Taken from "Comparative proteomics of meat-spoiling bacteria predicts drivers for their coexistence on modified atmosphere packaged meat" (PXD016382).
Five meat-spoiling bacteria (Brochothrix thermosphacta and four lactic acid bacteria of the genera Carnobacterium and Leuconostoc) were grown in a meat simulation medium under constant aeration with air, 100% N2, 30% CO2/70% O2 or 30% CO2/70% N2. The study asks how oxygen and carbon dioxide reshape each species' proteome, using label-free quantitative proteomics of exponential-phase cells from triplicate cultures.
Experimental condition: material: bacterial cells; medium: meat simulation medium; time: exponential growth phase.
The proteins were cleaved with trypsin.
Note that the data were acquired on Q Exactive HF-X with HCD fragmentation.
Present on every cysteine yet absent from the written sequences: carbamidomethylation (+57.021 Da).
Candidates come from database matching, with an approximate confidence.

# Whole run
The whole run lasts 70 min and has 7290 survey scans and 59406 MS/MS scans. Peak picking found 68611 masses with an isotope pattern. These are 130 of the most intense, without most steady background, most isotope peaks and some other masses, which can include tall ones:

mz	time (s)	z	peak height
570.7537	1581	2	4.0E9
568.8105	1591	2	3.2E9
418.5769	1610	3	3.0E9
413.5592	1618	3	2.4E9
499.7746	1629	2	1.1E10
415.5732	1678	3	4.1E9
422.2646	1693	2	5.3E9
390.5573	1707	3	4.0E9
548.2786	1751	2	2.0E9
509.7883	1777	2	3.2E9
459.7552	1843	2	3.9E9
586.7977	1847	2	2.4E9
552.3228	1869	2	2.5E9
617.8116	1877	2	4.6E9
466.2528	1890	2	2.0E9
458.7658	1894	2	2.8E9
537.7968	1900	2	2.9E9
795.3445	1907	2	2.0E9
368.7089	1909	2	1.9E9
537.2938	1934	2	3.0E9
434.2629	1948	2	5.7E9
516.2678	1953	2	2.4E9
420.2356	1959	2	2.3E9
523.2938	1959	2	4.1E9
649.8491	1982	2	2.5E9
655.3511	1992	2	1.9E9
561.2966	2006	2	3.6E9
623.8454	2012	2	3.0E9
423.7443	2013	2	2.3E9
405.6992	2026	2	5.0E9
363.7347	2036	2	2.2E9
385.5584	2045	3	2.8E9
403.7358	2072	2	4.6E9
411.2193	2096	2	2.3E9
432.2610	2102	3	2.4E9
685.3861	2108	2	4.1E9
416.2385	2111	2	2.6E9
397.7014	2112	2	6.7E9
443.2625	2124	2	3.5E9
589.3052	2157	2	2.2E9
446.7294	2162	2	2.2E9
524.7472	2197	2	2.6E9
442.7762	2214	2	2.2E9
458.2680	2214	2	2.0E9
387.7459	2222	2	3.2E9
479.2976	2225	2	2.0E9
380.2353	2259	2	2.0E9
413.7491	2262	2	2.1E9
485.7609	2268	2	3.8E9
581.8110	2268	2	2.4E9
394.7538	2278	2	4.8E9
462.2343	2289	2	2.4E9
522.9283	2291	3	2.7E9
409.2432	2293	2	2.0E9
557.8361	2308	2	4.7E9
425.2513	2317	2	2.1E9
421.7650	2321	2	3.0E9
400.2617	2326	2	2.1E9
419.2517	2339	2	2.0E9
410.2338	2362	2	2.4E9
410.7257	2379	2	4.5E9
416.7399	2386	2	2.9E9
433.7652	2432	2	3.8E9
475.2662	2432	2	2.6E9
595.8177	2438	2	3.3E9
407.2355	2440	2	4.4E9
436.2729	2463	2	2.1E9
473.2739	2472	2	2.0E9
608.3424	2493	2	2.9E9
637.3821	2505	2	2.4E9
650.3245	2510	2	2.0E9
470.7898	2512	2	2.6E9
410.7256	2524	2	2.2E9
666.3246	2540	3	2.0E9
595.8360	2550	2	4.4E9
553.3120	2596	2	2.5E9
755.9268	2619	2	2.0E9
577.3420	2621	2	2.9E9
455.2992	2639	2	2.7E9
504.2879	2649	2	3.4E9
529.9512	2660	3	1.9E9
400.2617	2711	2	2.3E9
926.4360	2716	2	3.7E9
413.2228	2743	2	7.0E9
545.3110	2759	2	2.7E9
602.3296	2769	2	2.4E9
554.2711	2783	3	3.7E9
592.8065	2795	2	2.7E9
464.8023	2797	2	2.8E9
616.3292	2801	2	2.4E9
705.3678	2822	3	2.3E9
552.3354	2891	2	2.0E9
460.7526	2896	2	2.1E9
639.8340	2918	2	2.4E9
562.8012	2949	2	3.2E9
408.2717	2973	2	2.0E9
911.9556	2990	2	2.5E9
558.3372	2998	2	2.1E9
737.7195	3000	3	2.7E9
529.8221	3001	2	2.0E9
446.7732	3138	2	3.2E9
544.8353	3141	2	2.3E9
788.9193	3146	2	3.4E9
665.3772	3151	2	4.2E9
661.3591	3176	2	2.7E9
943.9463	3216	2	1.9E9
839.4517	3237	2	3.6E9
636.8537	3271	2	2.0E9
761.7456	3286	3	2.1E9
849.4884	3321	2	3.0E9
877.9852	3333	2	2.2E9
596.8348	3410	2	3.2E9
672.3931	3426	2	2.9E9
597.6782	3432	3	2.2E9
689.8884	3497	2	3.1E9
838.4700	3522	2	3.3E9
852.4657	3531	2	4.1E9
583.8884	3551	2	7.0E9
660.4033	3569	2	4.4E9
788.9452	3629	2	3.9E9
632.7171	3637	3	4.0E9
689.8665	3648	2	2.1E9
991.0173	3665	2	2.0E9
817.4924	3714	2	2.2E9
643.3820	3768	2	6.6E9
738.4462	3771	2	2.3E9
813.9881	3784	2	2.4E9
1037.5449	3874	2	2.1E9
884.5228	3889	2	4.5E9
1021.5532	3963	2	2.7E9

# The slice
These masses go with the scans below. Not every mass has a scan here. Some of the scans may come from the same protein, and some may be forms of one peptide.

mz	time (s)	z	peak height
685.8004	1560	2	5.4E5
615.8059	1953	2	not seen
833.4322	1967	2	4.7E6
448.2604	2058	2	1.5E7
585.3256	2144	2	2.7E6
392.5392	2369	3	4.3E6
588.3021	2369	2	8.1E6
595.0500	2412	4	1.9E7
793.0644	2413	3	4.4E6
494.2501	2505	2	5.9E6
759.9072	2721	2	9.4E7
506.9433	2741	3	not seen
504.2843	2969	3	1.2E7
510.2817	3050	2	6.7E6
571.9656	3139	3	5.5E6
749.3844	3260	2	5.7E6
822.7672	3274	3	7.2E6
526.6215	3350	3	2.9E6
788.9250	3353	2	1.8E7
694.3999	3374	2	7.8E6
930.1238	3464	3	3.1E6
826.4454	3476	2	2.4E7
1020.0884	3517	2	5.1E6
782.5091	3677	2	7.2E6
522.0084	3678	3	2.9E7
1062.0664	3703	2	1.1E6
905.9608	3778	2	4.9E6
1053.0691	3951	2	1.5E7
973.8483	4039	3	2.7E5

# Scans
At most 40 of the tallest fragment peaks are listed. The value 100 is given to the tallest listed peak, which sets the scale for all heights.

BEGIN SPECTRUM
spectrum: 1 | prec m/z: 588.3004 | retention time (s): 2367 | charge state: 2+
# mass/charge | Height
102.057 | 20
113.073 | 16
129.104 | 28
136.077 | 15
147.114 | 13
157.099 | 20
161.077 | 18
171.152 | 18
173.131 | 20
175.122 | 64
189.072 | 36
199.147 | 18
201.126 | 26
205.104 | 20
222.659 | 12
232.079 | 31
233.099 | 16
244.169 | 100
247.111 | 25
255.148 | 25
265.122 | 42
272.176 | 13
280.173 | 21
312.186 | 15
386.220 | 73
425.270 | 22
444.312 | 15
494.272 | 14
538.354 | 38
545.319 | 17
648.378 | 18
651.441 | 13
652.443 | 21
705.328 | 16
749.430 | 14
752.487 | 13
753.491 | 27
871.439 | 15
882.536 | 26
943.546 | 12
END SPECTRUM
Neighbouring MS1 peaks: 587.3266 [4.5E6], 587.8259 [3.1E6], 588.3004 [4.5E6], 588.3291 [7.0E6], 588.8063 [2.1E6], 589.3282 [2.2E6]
Likeliest peptide: GMVDVDDLRR - 0.85; alternatively something else - 0.15
Source protein: Probable glycine dehydrogenase (decarboxylating) subunit 2 (gcvPB, A0A2X0QD22)
Labelled peaks:
175.122  y1
444.312  y3
494.272  y8++
189.072  b2
871.439  y7-NH3
161.077  a2

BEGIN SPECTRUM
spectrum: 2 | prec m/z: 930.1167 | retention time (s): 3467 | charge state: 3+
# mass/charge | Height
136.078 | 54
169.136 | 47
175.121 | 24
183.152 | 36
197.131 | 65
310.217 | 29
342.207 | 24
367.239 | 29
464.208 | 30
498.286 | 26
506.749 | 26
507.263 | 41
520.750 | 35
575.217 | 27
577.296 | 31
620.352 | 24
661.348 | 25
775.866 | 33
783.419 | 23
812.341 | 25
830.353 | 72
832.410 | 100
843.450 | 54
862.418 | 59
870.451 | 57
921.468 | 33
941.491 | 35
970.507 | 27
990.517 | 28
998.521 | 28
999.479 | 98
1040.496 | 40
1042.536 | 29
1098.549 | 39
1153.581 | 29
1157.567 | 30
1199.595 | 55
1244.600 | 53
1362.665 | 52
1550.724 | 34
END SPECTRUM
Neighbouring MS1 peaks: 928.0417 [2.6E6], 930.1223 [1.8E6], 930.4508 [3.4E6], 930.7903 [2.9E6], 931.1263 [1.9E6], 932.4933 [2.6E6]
Likeliest peptide: EGYHNTQPILLDYSDTASYLCSLK - 0.90
Source protein: Glutamate--cysteine ligase (BTBSAS_30059, A0A2X0SA10)
Labelled peaks:
507.263  y4
620.352  y5
783.419  y6
870.451  y7
941.491  y8
1042.536  y9
1157.567  y10
1244.600  y11
830.353  b7
464.208  b8++
1040.496  b9
520.750  b9++
1153.581  b10
577.296  b10++
812.341  b7-H2O
342.207  LLD internal
136.078  imm Y

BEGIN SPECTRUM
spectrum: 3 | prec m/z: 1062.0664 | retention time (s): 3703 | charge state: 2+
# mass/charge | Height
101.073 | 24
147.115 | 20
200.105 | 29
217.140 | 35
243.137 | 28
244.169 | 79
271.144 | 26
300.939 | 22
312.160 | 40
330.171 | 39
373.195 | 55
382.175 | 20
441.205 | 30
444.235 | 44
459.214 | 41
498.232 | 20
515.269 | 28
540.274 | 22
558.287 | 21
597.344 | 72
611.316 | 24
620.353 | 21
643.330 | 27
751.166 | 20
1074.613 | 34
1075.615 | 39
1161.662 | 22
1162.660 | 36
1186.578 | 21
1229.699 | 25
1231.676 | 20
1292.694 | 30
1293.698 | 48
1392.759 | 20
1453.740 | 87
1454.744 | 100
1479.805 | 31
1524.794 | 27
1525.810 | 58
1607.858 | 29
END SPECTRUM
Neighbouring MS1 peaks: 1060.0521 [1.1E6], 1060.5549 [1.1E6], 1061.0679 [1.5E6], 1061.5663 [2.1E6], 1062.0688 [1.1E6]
Likeliest peptide: MIQAAGASVMSPLLMNVM[Oxidation]LK with an M+2 precursor - 0.70; alternatively MIQAAGASVMSPLLMN[Deamidated]VM[Oxidation]LK with an M+1 precursor - 0.15; alternatively something else - 0.15
Source protein: MFS transporter (BTBSAS_140047, A0A1D2LPV2)
Labelled peaks, assuming the first:
147.115  y1
620.353  y5
1074.613  y9
1161.662  y10
1292.694  y11
373.195  b3
444.235  b4
515.269  b5
643.330  b7
217.140  a2
200.105  AAG internal
271.144  QAA internal
101.073  imm Q
1075.615  y9 iso1
1162.660  y10 iso1
1293.698  y11 iso1

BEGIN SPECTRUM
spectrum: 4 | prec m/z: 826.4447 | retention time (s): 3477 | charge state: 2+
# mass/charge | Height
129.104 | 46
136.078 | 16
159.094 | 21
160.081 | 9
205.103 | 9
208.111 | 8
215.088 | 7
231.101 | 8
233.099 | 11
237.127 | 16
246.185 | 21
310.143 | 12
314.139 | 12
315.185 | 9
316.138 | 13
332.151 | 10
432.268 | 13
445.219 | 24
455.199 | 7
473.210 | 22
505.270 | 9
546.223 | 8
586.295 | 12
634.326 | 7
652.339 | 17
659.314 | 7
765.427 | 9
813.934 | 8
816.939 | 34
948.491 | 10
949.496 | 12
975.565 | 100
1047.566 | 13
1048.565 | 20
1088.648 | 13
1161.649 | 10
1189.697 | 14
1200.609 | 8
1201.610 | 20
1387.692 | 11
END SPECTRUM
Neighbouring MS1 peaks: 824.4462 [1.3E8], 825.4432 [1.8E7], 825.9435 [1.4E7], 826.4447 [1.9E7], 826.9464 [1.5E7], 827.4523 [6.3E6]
Likeliest peptide: MTTETLPLIFEQTK - 0.99
Source protein: Probable glycine dehydrogenase (decarboxylating) subunit 2 (gcvPB, A0A2X0QD22)
Labelled peaks:
505.270  y4
652.339  y5
765.427  y6
975.565  y8
1088.648  y9
1189.697  y10
233.099  b2
129.104  y1-H2O
634.326  y5-H2O
215.088  b2-H2O
316.138  b3-H2O
659.314  b6-H2O
1387.692  b12-NH3
205.103  a2
314.139  TTE-H2O internal
332.151  TTE internal

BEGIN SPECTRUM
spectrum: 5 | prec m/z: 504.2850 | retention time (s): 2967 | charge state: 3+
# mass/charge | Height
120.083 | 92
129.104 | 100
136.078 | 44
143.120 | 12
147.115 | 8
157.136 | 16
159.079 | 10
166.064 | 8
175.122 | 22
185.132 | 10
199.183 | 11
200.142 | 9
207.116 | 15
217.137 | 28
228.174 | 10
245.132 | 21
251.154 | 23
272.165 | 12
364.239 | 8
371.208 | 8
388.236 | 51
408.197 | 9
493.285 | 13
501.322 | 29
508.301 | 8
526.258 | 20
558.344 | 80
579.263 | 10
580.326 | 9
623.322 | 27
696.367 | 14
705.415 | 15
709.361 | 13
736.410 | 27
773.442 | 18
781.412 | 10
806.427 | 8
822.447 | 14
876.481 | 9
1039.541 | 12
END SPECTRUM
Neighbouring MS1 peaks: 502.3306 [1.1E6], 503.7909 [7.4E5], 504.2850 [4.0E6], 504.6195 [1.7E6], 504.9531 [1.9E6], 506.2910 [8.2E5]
Likeliest peptide: VKPFYGNFGINVR - 0.99
Source protein: Probable glycine dehydrogenase (decarboxylating) subunit 2 (gcvPB, A0A2X0QD22)
Labelled peaks:
175.122  y1
388.236  y3
501.322  y4
558.344  y5
705.415  y6
876.481  y8
1039.541  y9
228.174  b2
806.427  b7
371.208  y3-NH3
217.137  PF-CO internal
245.132  PF internal
408.197  PFY internal
579.263  PFYGN internal
120.083  imm F
136.078  imm Y

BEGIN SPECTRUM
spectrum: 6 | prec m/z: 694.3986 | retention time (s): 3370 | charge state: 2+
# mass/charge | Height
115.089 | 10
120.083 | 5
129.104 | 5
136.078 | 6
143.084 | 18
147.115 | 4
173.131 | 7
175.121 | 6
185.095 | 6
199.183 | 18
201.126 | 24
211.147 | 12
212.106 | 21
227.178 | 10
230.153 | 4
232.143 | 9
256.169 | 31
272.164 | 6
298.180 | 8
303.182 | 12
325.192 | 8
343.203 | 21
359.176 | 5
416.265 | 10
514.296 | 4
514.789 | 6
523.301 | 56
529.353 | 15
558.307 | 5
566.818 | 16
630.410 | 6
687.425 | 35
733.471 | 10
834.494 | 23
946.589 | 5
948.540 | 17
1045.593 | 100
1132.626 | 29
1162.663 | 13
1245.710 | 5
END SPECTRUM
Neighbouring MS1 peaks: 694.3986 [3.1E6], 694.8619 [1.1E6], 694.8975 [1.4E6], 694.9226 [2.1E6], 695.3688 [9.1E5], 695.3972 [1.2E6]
Likeliest peptide: AALSPNFGTLLAGR - 0.99
Source protein: MFS transporter (BTBSAS_140047, A0A1D2LPV2)
Labelled peaks:
175.121  y1
232.143  y2
303.182  y3
416.265  y4
529.353  y5
687.425  y7
834.494  y8
948.540  y9
1045.593  y10
523.301  y10++
1132.626  y11
566.818  y11++
1245.710  y12
143.084  b2
256.169  b3
343.203  b4
514.296  y10-H2O++
514.789  y10-NH3++
558.307  y11-NH3++
325.192  b4-H2O
115.089  a2
173.131  LS-CO internal
185.095  SP internal
199.183  LL-CO internal
201.126  LS internal
212.106  PN internal
227.178  LL internal
272.164  ALS internal
298.180  LSP internal
359.176  PNF internal
120.083  imm F

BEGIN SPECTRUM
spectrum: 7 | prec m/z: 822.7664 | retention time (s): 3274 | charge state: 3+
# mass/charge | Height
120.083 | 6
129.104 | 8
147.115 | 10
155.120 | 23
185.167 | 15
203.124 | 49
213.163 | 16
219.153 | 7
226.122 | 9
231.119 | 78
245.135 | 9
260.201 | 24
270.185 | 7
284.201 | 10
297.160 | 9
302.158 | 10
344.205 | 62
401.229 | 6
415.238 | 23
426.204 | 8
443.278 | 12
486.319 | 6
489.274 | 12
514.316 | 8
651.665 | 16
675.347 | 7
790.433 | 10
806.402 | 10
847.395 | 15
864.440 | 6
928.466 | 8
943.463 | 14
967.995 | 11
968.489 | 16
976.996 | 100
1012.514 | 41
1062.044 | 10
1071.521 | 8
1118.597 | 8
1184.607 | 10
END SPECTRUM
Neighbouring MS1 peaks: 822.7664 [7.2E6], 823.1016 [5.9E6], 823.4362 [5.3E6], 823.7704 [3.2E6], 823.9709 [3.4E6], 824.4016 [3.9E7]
Likeliest peptide: VMLVAPGAAETELLQHTTDNDIK - 0.99
Source protein: Oxidoreductase (BTBSAS_20087, A0A2X0S1G7)
Labelled peaks:
147.115  y1
260.201  y2
489.274  y4
806.402  y7
943.463  y8
1071.521  y9
1184.607  y10
864.440  y15++
928.466  y17++
976.996  y18++
1012.514  y19++
1062.044  y20++
1118.597  y21++
231.119  b2
344.205  b3
443.278  b4
514.316  b5
129.104  y1-H2O
967.995  y18-H2O++
968.489  y18-NH3++
203.124  a2
486.319  a5
185.167  LV-CO internal
213.163  LV internal
226.122  APG internal
245.135  ML internal
284.201  LVA internal
297.160  APGA internal
426.204  PGAAE internal

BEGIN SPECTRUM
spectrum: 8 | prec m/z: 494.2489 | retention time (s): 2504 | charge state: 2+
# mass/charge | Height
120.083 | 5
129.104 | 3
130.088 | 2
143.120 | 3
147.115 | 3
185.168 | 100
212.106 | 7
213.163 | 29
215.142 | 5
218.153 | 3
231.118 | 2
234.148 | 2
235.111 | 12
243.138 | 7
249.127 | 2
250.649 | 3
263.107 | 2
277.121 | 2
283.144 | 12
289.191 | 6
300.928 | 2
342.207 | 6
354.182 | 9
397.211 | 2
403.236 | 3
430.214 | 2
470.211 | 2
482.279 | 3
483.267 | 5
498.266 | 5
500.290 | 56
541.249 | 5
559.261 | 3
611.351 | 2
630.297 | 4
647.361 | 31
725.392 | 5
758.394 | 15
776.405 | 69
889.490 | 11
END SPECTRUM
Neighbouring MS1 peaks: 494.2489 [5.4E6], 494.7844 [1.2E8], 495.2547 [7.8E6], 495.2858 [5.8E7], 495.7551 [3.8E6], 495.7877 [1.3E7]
Likeliest peptide: DFNITYSK - 0.90
Source protein: MFS transporter (BTBSAS_140047, A0A1D2LPV2)
Labelled peaks:
147.115  y1
234.148  y2
397.211  y3
498.266  y4
611.351  y5
725.392  y6
263.107  b2
129.104  y1-H2O
130.088  y1-NH3
235.111  a2
120.083  imm F
Probable co-eluting peptide: VIEFPNAAK [z=2] - b2 213.163, y2 218.153, y3 289.191, b3 342.207, y4 403.236, y5 500.290, y6 647.361, y7 776.405, y8 889.490

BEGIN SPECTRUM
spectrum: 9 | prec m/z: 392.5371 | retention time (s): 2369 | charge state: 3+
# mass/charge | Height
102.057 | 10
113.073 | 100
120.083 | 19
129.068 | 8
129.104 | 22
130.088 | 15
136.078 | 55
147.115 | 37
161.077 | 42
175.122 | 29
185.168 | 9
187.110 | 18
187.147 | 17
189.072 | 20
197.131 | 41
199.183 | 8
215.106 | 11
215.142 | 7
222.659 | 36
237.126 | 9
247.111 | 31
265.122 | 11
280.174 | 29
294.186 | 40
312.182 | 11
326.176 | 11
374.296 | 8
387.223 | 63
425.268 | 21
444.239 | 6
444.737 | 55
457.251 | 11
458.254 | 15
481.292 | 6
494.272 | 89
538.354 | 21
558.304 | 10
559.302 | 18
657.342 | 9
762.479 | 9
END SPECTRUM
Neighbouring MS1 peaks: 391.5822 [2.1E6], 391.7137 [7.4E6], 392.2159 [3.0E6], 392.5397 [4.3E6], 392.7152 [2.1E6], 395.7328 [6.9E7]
The same neutral mass as scan 1, at another charge and at about the same time. The peaks in common include that scan's b2, y1 and y8++.
Likeliest peptide: GMVDVDDLRR - 0.99
Source protein: Probable glycine dehydrogenase (decarboxylating) subunit 2 (gcvPB, A0A2X0QD22)
Labelled peaks:
175.122  y1
222.659  y3++
280.174  y4++
387.223  y6++
444.737  y7++
494.272  y8++
189.072  b2
657.342  y5-NH3
161.077  a2

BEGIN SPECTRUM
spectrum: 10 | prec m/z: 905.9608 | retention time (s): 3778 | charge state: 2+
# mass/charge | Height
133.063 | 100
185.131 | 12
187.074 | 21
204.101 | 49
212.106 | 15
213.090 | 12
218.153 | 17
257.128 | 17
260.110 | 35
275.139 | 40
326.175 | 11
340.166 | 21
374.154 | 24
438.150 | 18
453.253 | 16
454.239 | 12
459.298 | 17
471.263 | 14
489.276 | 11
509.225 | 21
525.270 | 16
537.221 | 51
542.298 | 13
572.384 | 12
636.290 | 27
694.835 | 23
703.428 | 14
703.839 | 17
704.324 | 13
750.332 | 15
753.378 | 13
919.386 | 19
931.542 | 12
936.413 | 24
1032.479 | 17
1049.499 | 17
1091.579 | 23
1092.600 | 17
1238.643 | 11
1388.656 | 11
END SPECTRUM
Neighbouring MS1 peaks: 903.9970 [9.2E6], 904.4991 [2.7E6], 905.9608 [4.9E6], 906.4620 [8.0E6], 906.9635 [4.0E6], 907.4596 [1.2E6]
Likeliest peptide: ETLDNFCDIMIQIAK - 0.90
Source protein: Probable glycine dehydrogenase (decarboxylating) subunit 2 (gcvPB, A0A2X0QD22)
Labelled peaks:
218.153  y2
459.298  y4
572.384  y5
703.428  y6
931.542  y8
1091.579  y9
1238.643  y10
213.090  b2-H2O
326.175  b3-H2O

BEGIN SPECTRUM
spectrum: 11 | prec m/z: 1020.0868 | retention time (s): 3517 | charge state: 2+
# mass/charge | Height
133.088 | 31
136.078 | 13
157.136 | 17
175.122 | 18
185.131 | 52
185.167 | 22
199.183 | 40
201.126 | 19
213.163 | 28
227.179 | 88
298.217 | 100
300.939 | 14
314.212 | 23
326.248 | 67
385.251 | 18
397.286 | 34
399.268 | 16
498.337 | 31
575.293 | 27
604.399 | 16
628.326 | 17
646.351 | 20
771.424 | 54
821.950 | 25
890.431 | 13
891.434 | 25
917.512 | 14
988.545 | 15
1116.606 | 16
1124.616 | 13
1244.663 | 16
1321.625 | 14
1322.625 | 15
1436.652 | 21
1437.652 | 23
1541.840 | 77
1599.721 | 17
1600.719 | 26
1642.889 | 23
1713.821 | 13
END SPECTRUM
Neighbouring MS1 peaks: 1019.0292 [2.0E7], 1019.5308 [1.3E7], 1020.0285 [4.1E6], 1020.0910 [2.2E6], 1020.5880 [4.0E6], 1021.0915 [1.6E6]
Likeliest peptide: AILVTPSLQQATAVAAEVEK - 0.90
Source protein: Histidinol dehydrogenase (hisD, A0A1D2LKB4)
Labelled peaks:
646.351  y6
917.512  y9
988.545  y10
1116.606  y11
1244.663  y12
1541.840  y15
771.424  y15++
1642.889  y16
821.950  y16++
185.131  b2
298.217  b3
397.286  b4
498.337  b5
157.136  a2
185.167  LV-CO internal
199.183  IL-CO internal
201.126  VT internal
213.163  LV internal
227.179  IL internal
314.212  LVT internal
326.248  ILV internal

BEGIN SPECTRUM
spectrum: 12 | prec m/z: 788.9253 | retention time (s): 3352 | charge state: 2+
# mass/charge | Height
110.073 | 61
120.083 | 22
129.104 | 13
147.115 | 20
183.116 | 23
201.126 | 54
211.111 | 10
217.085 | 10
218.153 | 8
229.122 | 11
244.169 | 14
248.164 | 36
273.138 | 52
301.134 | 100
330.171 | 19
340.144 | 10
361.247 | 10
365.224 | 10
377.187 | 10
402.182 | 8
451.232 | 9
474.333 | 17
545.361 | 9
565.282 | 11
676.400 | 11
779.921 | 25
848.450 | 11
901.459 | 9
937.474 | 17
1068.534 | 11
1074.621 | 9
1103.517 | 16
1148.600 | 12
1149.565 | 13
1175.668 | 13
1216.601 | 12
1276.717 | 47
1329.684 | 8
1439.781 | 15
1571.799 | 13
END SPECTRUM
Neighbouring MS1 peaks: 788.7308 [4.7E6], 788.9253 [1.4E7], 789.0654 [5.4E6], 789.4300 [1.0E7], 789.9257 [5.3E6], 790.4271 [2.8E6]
Likeliest peptide: HYTTGDLISDLITK - 0.99
Source protein: DUF2785 domain-containing protein (CNY62_05780, A0A291BXL7)
Labelled peaks:
147.115  y1
248.164  y2
361.247  y3
474.333  y4
676.400  y6
1074.621  y10
1175.668  y11
1276.717  y12
1439.781  y13
301.134  b2
402.182  b3
901.459  b8
451.232  b8++
1103.517  b10
1216.601  b11
1329.684  b12
129.104  y1-H2O
273.138  a2
779.921  precursor-H2O++
183.116  IS-H2O internal
201.126  IS internal
229.122  DL internal
110.073  imm H

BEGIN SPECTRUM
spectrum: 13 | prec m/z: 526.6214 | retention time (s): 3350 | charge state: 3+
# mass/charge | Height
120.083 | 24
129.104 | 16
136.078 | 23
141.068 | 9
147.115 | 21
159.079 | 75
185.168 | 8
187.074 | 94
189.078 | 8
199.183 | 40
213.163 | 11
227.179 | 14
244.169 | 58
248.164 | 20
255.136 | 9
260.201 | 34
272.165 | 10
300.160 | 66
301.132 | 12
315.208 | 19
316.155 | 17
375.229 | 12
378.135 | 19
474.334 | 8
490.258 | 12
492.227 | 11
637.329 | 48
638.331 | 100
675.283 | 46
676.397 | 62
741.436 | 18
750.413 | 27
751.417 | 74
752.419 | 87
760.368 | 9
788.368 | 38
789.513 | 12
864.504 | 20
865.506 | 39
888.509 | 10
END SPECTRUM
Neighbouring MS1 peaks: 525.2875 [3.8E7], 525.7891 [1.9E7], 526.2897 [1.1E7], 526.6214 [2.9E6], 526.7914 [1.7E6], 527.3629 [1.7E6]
Likeliest peptide: HYTTGDLISDLITK with an M+1 precursor - 0.99
Source protein: DUF2785 domain-containing protein (CNY62_05780, A0A291BXL7)
Labelled peaks:
147.115  y1
248.164  y2
474.334  y4
676.397  y6
301.132  b2
675.283  b6
788.368  b7
129.104  y1-H2O
760.368  a7
136.078  imm Y

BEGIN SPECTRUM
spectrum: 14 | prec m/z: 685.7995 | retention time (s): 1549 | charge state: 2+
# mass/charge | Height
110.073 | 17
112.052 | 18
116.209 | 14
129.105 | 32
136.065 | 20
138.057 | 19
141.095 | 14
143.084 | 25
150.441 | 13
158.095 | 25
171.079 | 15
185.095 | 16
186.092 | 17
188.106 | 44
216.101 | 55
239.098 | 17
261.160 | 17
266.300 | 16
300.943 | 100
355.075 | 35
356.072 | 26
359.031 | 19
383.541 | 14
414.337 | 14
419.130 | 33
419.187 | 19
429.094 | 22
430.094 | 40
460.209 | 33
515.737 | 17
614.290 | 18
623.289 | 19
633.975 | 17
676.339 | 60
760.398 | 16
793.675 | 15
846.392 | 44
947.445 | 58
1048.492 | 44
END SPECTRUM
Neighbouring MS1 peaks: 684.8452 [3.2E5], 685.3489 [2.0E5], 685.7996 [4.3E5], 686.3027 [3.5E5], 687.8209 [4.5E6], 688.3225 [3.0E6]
Likeliest peptide: unknown

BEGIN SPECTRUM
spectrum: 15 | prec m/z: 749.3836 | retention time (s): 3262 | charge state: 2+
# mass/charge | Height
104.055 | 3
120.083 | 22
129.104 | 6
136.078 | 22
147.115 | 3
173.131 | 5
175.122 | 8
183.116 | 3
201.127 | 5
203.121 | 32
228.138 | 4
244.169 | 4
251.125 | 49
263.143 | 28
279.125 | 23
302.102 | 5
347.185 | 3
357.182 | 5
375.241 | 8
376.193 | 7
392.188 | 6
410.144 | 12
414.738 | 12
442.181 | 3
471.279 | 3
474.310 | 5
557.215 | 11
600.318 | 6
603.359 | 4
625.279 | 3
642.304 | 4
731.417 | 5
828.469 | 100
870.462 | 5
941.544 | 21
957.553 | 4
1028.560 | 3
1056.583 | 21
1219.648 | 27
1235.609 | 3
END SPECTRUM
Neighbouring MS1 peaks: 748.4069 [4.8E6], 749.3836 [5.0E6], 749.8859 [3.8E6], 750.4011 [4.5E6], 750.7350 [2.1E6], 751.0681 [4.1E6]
Likeliest peptide: FMYDLPQEVSIR - 0.99
Source protein: Oxidoreductase (BTBSAS_20087, A0A2X0S1G7)
Labelled peaks:
175.122  y1
375.241  y3
474.310  y4
603.359  y5
731.417  y6
828.469  y7
414.738  y7++
471.279  y8++
1056.583  y9
1219.648  y10
442.181  b3
557.215  b4
251.125  a2
173.131  SI-CO internal
183.116  SI-H2O internal
201.127  SI internal
357.182  QEV internal
392.188  YDL internal
410.144  MYD internal
104.055  imm M
120.083  imm F
136.078  imm Y

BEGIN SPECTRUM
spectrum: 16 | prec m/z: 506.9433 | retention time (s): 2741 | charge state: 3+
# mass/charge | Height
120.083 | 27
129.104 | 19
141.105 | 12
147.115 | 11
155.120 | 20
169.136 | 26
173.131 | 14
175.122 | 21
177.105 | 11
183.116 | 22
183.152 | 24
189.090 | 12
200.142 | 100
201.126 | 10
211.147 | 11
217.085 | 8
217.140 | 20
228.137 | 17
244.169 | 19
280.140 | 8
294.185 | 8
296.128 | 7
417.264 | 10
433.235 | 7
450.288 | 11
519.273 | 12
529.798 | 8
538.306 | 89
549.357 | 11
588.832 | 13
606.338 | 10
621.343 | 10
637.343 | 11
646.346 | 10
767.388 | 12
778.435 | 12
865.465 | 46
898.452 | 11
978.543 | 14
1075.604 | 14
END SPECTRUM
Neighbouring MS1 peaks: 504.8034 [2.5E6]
Likeliest peptide: NIDTPLSNDVFKR - 0.99
Source protein: DUF2785 domain-containing protein (CNY62_05780, A0A291BXL7)
Labelled peaks:
175.122  y1
450.288  y3
549.357  y4
778.435  y6
865.465  y7
433.235  y7++
978.543  y8
1075.604  y9
538.306  y9++
588.832  y10++
646.346  y11++
228.137  b2
529.798  y9-NH3++
637.343  y11-H2O++
200.142  a2
173.131  LS-CO internal
183.116  LS-H2O internal
183.152  PL-CO internal
189.090  DT-CO internal
201.126  LS internal
211.147  PL internal
217.085  DT internal
120.083  imm F

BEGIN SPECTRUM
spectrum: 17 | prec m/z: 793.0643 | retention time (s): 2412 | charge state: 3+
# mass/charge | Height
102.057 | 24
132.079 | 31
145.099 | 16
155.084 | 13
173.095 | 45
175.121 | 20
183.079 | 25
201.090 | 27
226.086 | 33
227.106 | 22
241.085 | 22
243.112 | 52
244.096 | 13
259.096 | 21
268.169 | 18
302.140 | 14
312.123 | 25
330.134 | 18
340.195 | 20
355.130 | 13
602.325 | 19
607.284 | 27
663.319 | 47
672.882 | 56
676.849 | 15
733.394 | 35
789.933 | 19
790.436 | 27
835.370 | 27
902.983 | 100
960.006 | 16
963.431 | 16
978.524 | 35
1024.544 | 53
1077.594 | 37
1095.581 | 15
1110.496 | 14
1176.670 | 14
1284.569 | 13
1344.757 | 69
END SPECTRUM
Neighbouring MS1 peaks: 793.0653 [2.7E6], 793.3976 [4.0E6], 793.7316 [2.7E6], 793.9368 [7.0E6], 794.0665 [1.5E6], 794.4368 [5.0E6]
Likeliest peptide: EAEENPEIIQEAPHTTYIHR - 0.99
Source protein: Probable glycine dehydrogenase (decarboxylating) subunit 2 (gcvPB, A0A2X0QD22)
Labelled peaks:
175.121  y1
790.436  y6
1024.544  y8
1095.581  y9
676.849  y11++
733.394  y12++
789.933  y13++
902.983  y15++
960.006  y16++
201.090  b2
330.134  b3
183.079  b2-H2O
312.123  b3-H2O
102.057  a1
173.095  a2
302.140  a3
226.086  EN-H2O internal
227.106  PE internal
241.085  EE-H2O internal
244.096  EN internal
259.096  EE internal
Probable co-eluting peptide: TAESSFQGDPDRFE [z=2] - y5 663.319, y7 835.370, y8 963.431, y9 1110.496, y11 1284.569

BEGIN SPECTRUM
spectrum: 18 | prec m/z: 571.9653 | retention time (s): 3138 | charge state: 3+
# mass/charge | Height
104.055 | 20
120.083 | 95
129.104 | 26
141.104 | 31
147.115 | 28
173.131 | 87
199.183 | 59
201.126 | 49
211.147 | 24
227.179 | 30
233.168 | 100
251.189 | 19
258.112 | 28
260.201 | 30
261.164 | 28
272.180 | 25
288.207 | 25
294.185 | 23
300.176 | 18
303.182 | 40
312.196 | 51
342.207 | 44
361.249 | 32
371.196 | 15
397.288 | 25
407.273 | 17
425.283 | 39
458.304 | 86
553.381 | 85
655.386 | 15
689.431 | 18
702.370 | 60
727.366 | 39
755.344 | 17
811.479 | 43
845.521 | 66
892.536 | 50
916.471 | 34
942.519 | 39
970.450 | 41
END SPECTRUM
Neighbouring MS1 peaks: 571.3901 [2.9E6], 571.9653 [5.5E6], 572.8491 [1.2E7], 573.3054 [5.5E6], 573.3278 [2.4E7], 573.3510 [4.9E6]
Likeliest peptide: FIAADLLSQAEHDQR - 0.90
Source protein: Histidinol dehydrogenase (hisD, A0A1D2LKB4)
Labelled peaks:
303.182  y2
970.450  y8
727.366  y13++
261.164  b2
233.168  a2
258.112  AAD internal
342.207  DLL internal
371.196  IAAD internal
120.083  imm F

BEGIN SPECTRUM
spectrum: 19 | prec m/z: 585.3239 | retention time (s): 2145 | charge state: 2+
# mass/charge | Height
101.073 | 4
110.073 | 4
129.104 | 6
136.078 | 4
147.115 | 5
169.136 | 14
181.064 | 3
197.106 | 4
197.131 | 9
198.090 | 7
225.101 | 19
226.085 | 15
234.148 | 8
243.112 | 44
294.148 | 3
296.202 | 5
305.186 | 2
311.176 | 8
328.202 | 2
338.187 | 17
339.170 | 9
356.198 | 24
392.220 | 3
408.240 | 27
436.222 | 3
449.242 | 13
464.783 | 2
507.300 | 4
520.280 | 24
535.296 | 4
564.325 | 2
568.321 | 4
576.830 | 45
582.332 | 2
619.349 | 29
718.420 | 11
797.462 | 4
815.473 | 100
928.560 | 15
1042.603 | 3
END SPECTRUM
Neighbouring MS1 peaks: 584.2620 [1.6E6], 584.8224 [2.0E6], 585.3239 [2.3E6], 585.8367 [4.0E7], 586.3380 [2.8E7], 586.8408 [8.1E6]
Likeliest peptide: no confident match

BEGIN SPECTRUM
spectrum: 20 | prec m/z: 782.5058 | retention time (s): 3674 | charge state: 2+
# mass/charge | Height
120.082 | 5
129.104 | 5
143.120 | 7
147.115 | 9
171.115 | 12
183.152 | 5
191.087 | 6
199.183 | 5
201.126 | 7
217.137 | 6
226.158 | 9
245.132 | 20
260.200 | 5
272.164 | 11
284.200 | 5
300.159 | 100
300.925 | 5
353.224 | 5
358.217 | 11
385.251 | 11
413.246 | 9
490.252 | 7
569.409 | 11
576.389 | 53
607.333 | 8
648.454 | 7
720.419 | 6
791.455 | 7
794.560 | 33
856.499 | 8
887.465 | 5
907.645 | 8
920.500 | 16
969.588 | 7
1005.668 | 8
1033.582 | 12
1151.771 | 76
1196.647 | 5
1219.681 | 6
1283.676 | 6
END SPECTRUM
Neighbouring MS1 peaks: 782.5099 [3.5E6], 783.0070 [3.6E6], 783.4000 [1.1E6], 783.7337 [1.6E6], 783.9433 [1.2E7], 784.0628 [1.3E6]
Likeliest peptide: ADLIPFLPKPVLLK - 0.99
Source protein: Probable glycine dehydrogenase (decarboxylating) subunit 2 (gcvPB, A0A2X0QD22)
Labelled peaks:
147.115  y1
260.200  y2
569.409  y5
794.560  y7
907.645  y8
1151.771  y10
576.389  y10++
300.159  b3
413.246  b4
129.104  y1-H2O
272.164  a3
385.251  a4
217.137  PF-CO internal
226.158  PK internal
245.132  PF internal
358.217  IPF internal
648.454  PKPVLL internal
120.082  imm F

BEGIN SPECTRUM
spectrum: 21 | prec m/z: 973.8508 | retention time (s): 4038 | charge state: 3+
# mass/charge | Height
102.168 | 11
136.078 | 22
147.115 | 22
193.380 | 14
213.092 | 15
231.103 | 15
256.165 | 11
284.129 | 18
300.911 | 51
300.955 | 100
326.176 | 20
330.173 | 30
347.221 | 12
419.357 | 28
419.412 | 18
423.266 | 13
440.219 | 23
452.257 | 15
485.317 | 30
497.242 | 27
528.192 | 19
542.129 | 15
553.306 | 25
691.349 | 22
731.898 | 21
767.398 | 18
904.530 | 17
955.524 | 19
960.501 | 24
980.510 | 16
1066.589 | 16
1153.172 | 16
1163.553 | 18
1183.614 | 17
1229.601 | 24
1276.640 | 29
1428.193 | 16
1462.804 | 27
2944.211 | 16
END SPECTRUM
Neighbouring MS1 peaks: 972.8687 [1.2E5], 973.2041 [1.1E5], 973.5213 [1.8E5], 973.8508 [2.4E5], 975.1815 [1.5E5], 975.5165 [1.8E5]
Likeliest peptide: LPDLNPFYPDGINPADLYVMHLYIK with an M+1 precursor - 0.85; alternatively something else - 0.15
Source protein: Glutamate--cysteine ligase (BTBSAS_30059, A0A2X0SA10)
Labelled peaks:
147.115  y1
423.266  y3
1066.589  y8
1462.804  y12
731.898  y12++
1183.614  y20++
326.176  b3
553.306  b5
960.501  b8
1229.601  b11
284.129  PAD internal
440.219  PDLN internal
497.242  PDGIN internal
136.078  imm Y

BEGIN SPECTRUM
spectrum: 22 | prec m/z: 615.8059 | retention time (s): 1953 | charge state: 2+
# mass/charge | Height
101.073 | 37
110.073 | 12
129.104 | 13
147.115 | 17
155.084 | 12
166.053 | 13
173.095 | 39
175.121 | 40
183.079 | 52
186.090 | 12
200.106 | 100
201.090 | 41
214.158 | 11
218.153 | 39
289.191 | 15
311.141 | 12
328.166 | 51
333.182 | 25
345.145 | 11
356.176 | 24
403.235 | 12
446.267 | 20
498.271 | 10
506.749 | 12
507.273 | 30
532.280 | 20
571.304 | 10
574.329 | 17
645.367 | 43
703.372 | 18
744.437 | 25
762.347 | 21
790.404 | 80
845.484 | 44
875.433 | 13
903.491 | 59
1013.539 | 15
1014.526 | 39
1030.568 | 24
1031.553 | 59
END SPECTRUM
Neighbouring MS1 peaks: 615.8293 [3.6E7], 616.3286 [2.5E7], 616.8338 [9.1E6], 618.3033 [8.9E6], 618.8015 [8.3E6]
Likeliest peptide: AFHLAN[Deamidated]GDTQR - 0.60; alternatively AFHLANGDTQ[Deamidated]R - 0.05; alternatively something else - 0.35
Source protein: Probable glycine dehydrogenase (decarboxylating) subunit 2 (gcvPB, A0A2X0QD22), if the peptide is right
Labelled peaks, assuming the first:
175.121  y1
762.347  y7
875.433  y8
506.749  y9++
356.176  b3
328.166  b6++
101.073  imm Q
110.073  imm H

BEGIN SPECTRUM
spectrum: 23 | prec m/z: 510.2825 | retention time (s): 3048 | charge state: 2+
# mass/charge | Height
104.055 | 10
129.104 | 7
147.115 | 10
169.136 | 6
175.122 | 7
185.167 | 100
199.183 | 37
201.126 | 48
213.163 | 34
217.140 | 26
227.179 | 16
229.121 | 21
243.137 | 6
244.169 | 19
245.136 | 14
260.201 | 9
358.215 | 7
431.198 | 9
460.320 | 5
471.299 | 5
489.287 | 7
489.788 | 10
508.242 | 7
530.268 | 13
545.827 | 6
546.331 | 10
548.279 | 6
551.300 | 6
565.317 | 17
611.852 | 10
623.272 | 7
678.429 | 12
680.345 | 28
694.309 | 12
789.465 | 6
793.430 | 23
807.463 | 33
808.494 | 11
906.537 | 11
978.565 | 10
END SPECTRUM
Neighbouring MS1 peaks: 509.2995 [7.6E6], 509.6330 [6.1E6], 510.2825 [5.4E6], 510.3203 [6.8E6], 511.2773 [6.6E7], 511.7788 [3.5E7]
Likeliest peptide: IVLADMMAR - 0.99
Source protein: Oxidoreductase (BTBSAS_20087, A0A2X0S1G7)
Labelled peaks:
175.122  y1
508.242  y4
623.272  y5
694.309  y6
213.163  b2
185.167  a2
104.055  imm M

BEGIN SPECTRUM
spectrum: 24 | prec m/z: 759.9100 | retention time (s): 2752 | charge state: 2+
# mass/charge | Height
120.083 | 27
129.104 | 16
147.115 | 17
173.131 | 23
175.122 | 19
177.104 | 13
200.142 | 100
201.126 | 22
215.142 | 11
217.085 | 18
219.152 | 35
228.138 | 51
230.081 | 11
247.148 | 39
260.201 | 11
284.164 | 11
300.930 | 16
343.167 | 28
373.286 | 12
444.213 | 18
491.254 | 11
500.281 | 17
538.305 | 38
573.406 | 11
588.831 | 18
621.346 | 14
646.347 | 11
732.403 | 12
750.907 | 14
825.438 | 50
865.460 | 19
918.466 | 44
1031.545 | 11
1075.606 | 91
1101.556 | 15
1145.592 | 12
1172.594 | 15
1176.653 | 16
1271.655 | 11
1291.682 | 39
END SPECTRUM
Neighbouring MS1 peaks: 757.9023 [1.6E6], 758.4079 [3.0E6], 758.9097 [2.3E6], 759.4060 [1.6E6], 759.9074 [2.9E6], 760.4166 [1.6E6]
The same neutral mass as scan 16, at another charge and at about the same time. Shared peaks include scan 16's b2, y1, y7, y9, y9++, y10++ and y11++.
Likeliest peptide: NIDTPLSNDVFKR - 0.90
Source protein: DUF2785 domain-containing protein (CNY62_05780, A0A291BXL7)
Labelled peaks:
175.122  y1
865.460  y7
1075.606  y9
538.305  y9++
1176.653  y10
588.831  y10++
1291.682  y11
646.347  y11++
228.138  b2
343.167  b3
444.213  b4
200.142  a2
750.907  precursor-H2O++
217.085  DT internal
219.152  VF-CO internal
230.081  ND internal
247.148  VF internal
120.083  imm F
Probable co-eluting peptide: SLTANLGELQAGSEK [z=2] - y1 147.115, b2 201.126, y5 491.254, y7 732.403, y9 918.466, y10 1031.545, y11 1145.592

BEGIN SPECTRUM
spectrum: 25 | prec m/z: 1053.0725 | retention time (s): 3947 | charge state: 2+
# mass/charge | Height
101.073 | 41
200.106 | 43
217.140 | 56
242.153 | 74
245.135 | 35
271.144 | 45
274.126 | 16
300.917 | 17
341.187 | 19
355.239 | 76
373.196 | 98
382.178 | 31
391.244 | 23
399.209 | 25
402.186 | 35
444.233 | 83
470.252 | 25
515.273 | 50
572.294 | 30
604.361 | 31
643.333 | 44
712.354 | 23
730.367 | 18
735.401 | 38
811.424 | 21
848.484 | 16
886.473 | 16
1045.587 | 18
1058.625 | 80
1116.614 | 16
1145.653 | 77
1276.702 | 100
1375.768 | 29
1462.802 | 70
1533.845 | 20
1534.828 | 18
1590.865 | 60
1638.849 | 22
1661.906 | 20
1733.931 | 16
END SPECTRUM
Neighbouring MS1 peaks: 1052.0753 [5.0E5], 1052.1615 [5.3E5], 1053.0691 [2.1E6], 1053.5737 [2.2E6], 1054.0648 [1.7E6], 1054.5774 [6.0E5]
Likeliest peptide: MIQAAGASVMSPLLMNVMLK - 0.99
Source protein: MFS transporter (BTBSAS_140047, A0A1D2LPV2)
Labelled peaks:
391.244  y3
604.361  y5
735.401  y6
848.484  y7
1058.625  y9
1145.653  y10
1276.702  y11
1375.768  y12
1462.802  y13
1533.845  y14
1590.865  y15
1661.906  y16
245.135  b2
373.196  b3
444.233  b4
515.273  b5
572.294  b6
643.333  b7
730.367  b8
712.354  b8-H2O
811.424  b9-H2O
217.140  a2
200.106  QA internal
242.153  IQ internal
271.144  QAA internal
101.073  imm Q

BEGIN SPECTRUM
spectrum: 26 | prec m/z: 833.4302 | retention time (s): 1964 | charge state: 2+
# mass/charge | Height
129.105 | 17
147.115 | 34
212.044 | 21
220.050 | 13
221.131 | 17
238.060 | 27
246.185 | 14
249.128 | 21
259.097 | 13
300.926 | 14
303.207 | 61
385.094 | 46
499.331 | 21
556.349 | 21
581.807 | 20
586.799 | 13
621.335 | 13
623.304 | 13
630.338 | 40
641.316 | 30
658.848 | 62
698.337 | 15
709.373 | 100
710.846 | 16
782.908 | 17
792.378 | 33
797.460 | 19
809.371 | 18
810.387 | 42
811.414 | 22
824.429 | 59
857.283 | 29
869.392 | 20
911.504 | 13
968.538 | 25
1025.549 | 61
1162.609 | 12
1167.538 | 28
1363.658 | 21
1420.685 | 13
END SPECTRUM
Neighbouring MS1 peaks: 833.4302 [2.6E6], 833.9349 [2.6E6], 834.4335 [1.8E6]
Likeliest peptide: TFTGPHGGGGPGSGPVGVK - 0.99
Source protein: Probable glycine dehydrogenase (decarboxylating) subunit 2 (gcvPB, A0A2X0QD22)
Labelled peaks:
147.115  y1
246.185  y2
303.207  y3
499.331  y5
556.349  y6
797.460  y9
911.504  y11
968.538  y12
1025.549  y13
1162.609  y14
581.807  y14++
630.338  y15++
658.848  y16++
709.373  y17++
782.908  y18++
249.128  b2
641.316  b6
698.337  b7
869.392  b10
1167.538  b14
1363.658  b16
1420.685  b17
710.846  b17++
129.105  y1-H2O
621.335  y15-H2O++
623.304  b6-H2O
221.131  a2
824.429  precursor-H2O++

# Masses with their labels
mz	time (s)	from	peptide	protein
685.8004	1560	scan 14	unknown	-
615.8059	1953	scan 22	AFHLAN[Deamidated]GDTQR (uncertain)	gcvPB, if the peptide is right
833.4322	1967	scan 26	TFTGPHGGGGPGSGPVGVK	gcvPB
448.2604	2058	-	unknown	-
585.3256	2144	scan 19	unknown	-
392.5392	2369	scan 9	GMVDVDDLRR	gcvPB
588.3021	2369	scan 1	GMVDVDDLRR	gcvPB
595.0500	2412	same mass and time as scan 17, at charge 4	EAEENPEIIQEAPHTTYIHR	gcvPB
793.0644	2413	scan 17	EAEENPEIIQEAPHTTYIHR	gcvPB
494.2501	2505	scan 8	DFNITYSK	MFS transporter (A0A1D2LPV2)
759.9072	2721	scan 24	NIDTPLSNDVFKR	DUF2785 domain-containing protein (A0A291BXL7)
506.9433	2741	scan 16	NIDTPLSNDVFKR	DUF2785 domain-containing protein (A0A291BXL7)
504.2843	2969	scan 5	VKPFYGNFGINVR	gcvPB
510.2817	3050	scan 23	IVLADMMAR	Oxidoreductase (A0A2X0S1G7)
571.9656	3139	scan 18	FIAADLLSQAEHDQR	hisD
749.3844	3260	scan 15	FMYDLPQEVSIR	Oxidoreductase (A0A2X0S1G7)
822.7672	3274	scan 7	VMLVAPGAAETELLQHTTDNDIK	Oxidoreductase (A0A2X0S1G7)
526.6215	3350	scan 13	HYTTGDLISDLITK with an M+1 precursor	DUF2785 domain-containing protein (A0A291BXL7)
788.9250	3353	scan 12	HYTTGDLISDLITK	DUF2785 domain-containing protein (A0A291BXL7)
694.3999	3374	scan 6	AALSPNFGTLLAGR	MFS transporter (A0A1D2LPV2)
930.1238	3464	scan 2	EGYHNTQPILLDYSDTASYLCSLK	Glutamate--cysteine ligase (A0A2X0SA10)
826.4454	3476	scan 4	MTTETLPLIFEQTK	gcvPB
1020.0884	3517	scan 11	AILVTPSLQQATAVAAEVEK	hisD
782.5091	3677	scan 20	ADLIPFLPKPVLLK	gcvPB
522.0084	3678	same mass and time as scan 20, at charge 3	ADLIPFLPKPVLLK	gcvPB
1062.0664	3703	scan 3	MIQAAGASVMSPLLMNVM[Oxidation]LK with an M+2 precursor (uncertain)	MFS transporter (A0A1D2LPV2)
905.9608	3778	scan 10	ETLDNFCDIMIQIAK	gcvPB
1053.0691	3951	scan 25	MIQAAGASVMSPLLMNVMLK	MFS transporter (A0A1D2LPV2)
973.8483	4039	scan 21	LPDLNPFYPDGINPADLYVMHLYIK with an M+1 precursor	Glutamate--cysteine ligase (A0A2X0SA10)

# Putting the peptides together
- Scans 1, 4, 5, 9, 10, 17, 20 and 26: 7 peptides of Probable glycine dehydrogenase (decarboxylating) subunit 2 (gcvPB, A0A2X0QD22). These scans cover residues 1-14, 196-205, 274-306, 324-336 and 435-469 of its 486 residues. Scan 22 may belong here too.
- Scans 2 and 21: 2 peptides of Glutamate--cysteine ligase (BTBSAS_30059, A0A2X0SA10). These scans cover residues 207-230 and 272-296 of its 395 residues.
- Scans 3, 6, 8 and 25: 3 peptides of MFS transporter (BTBSAS_140047, A0A1D2LPV2). These scans cover residues 42-49 and 95-128 of its 493 residues.
- Scans 7, 15 and 23: 3 peptides of Oxidoreductase (BTBSAS_20087, A0A2X0S1G7). These scans cover residues 114-122, 170-192 and 218-229 of its 240 residues.
- Scans 11 and 18: 2 peptides of Histidinol dehydrogenase (hisD, A0A1D2LKB4). These scans cover residues 248-262 and 265-284 of its 428 residues.
- Scans 12, 13, 16 and 24: 2 peptides of DUF2785 domain-containing protein (CNY62_05780, A0A291BXL7). These scans cover residues 63-76 and 100-112 of its 277 residues.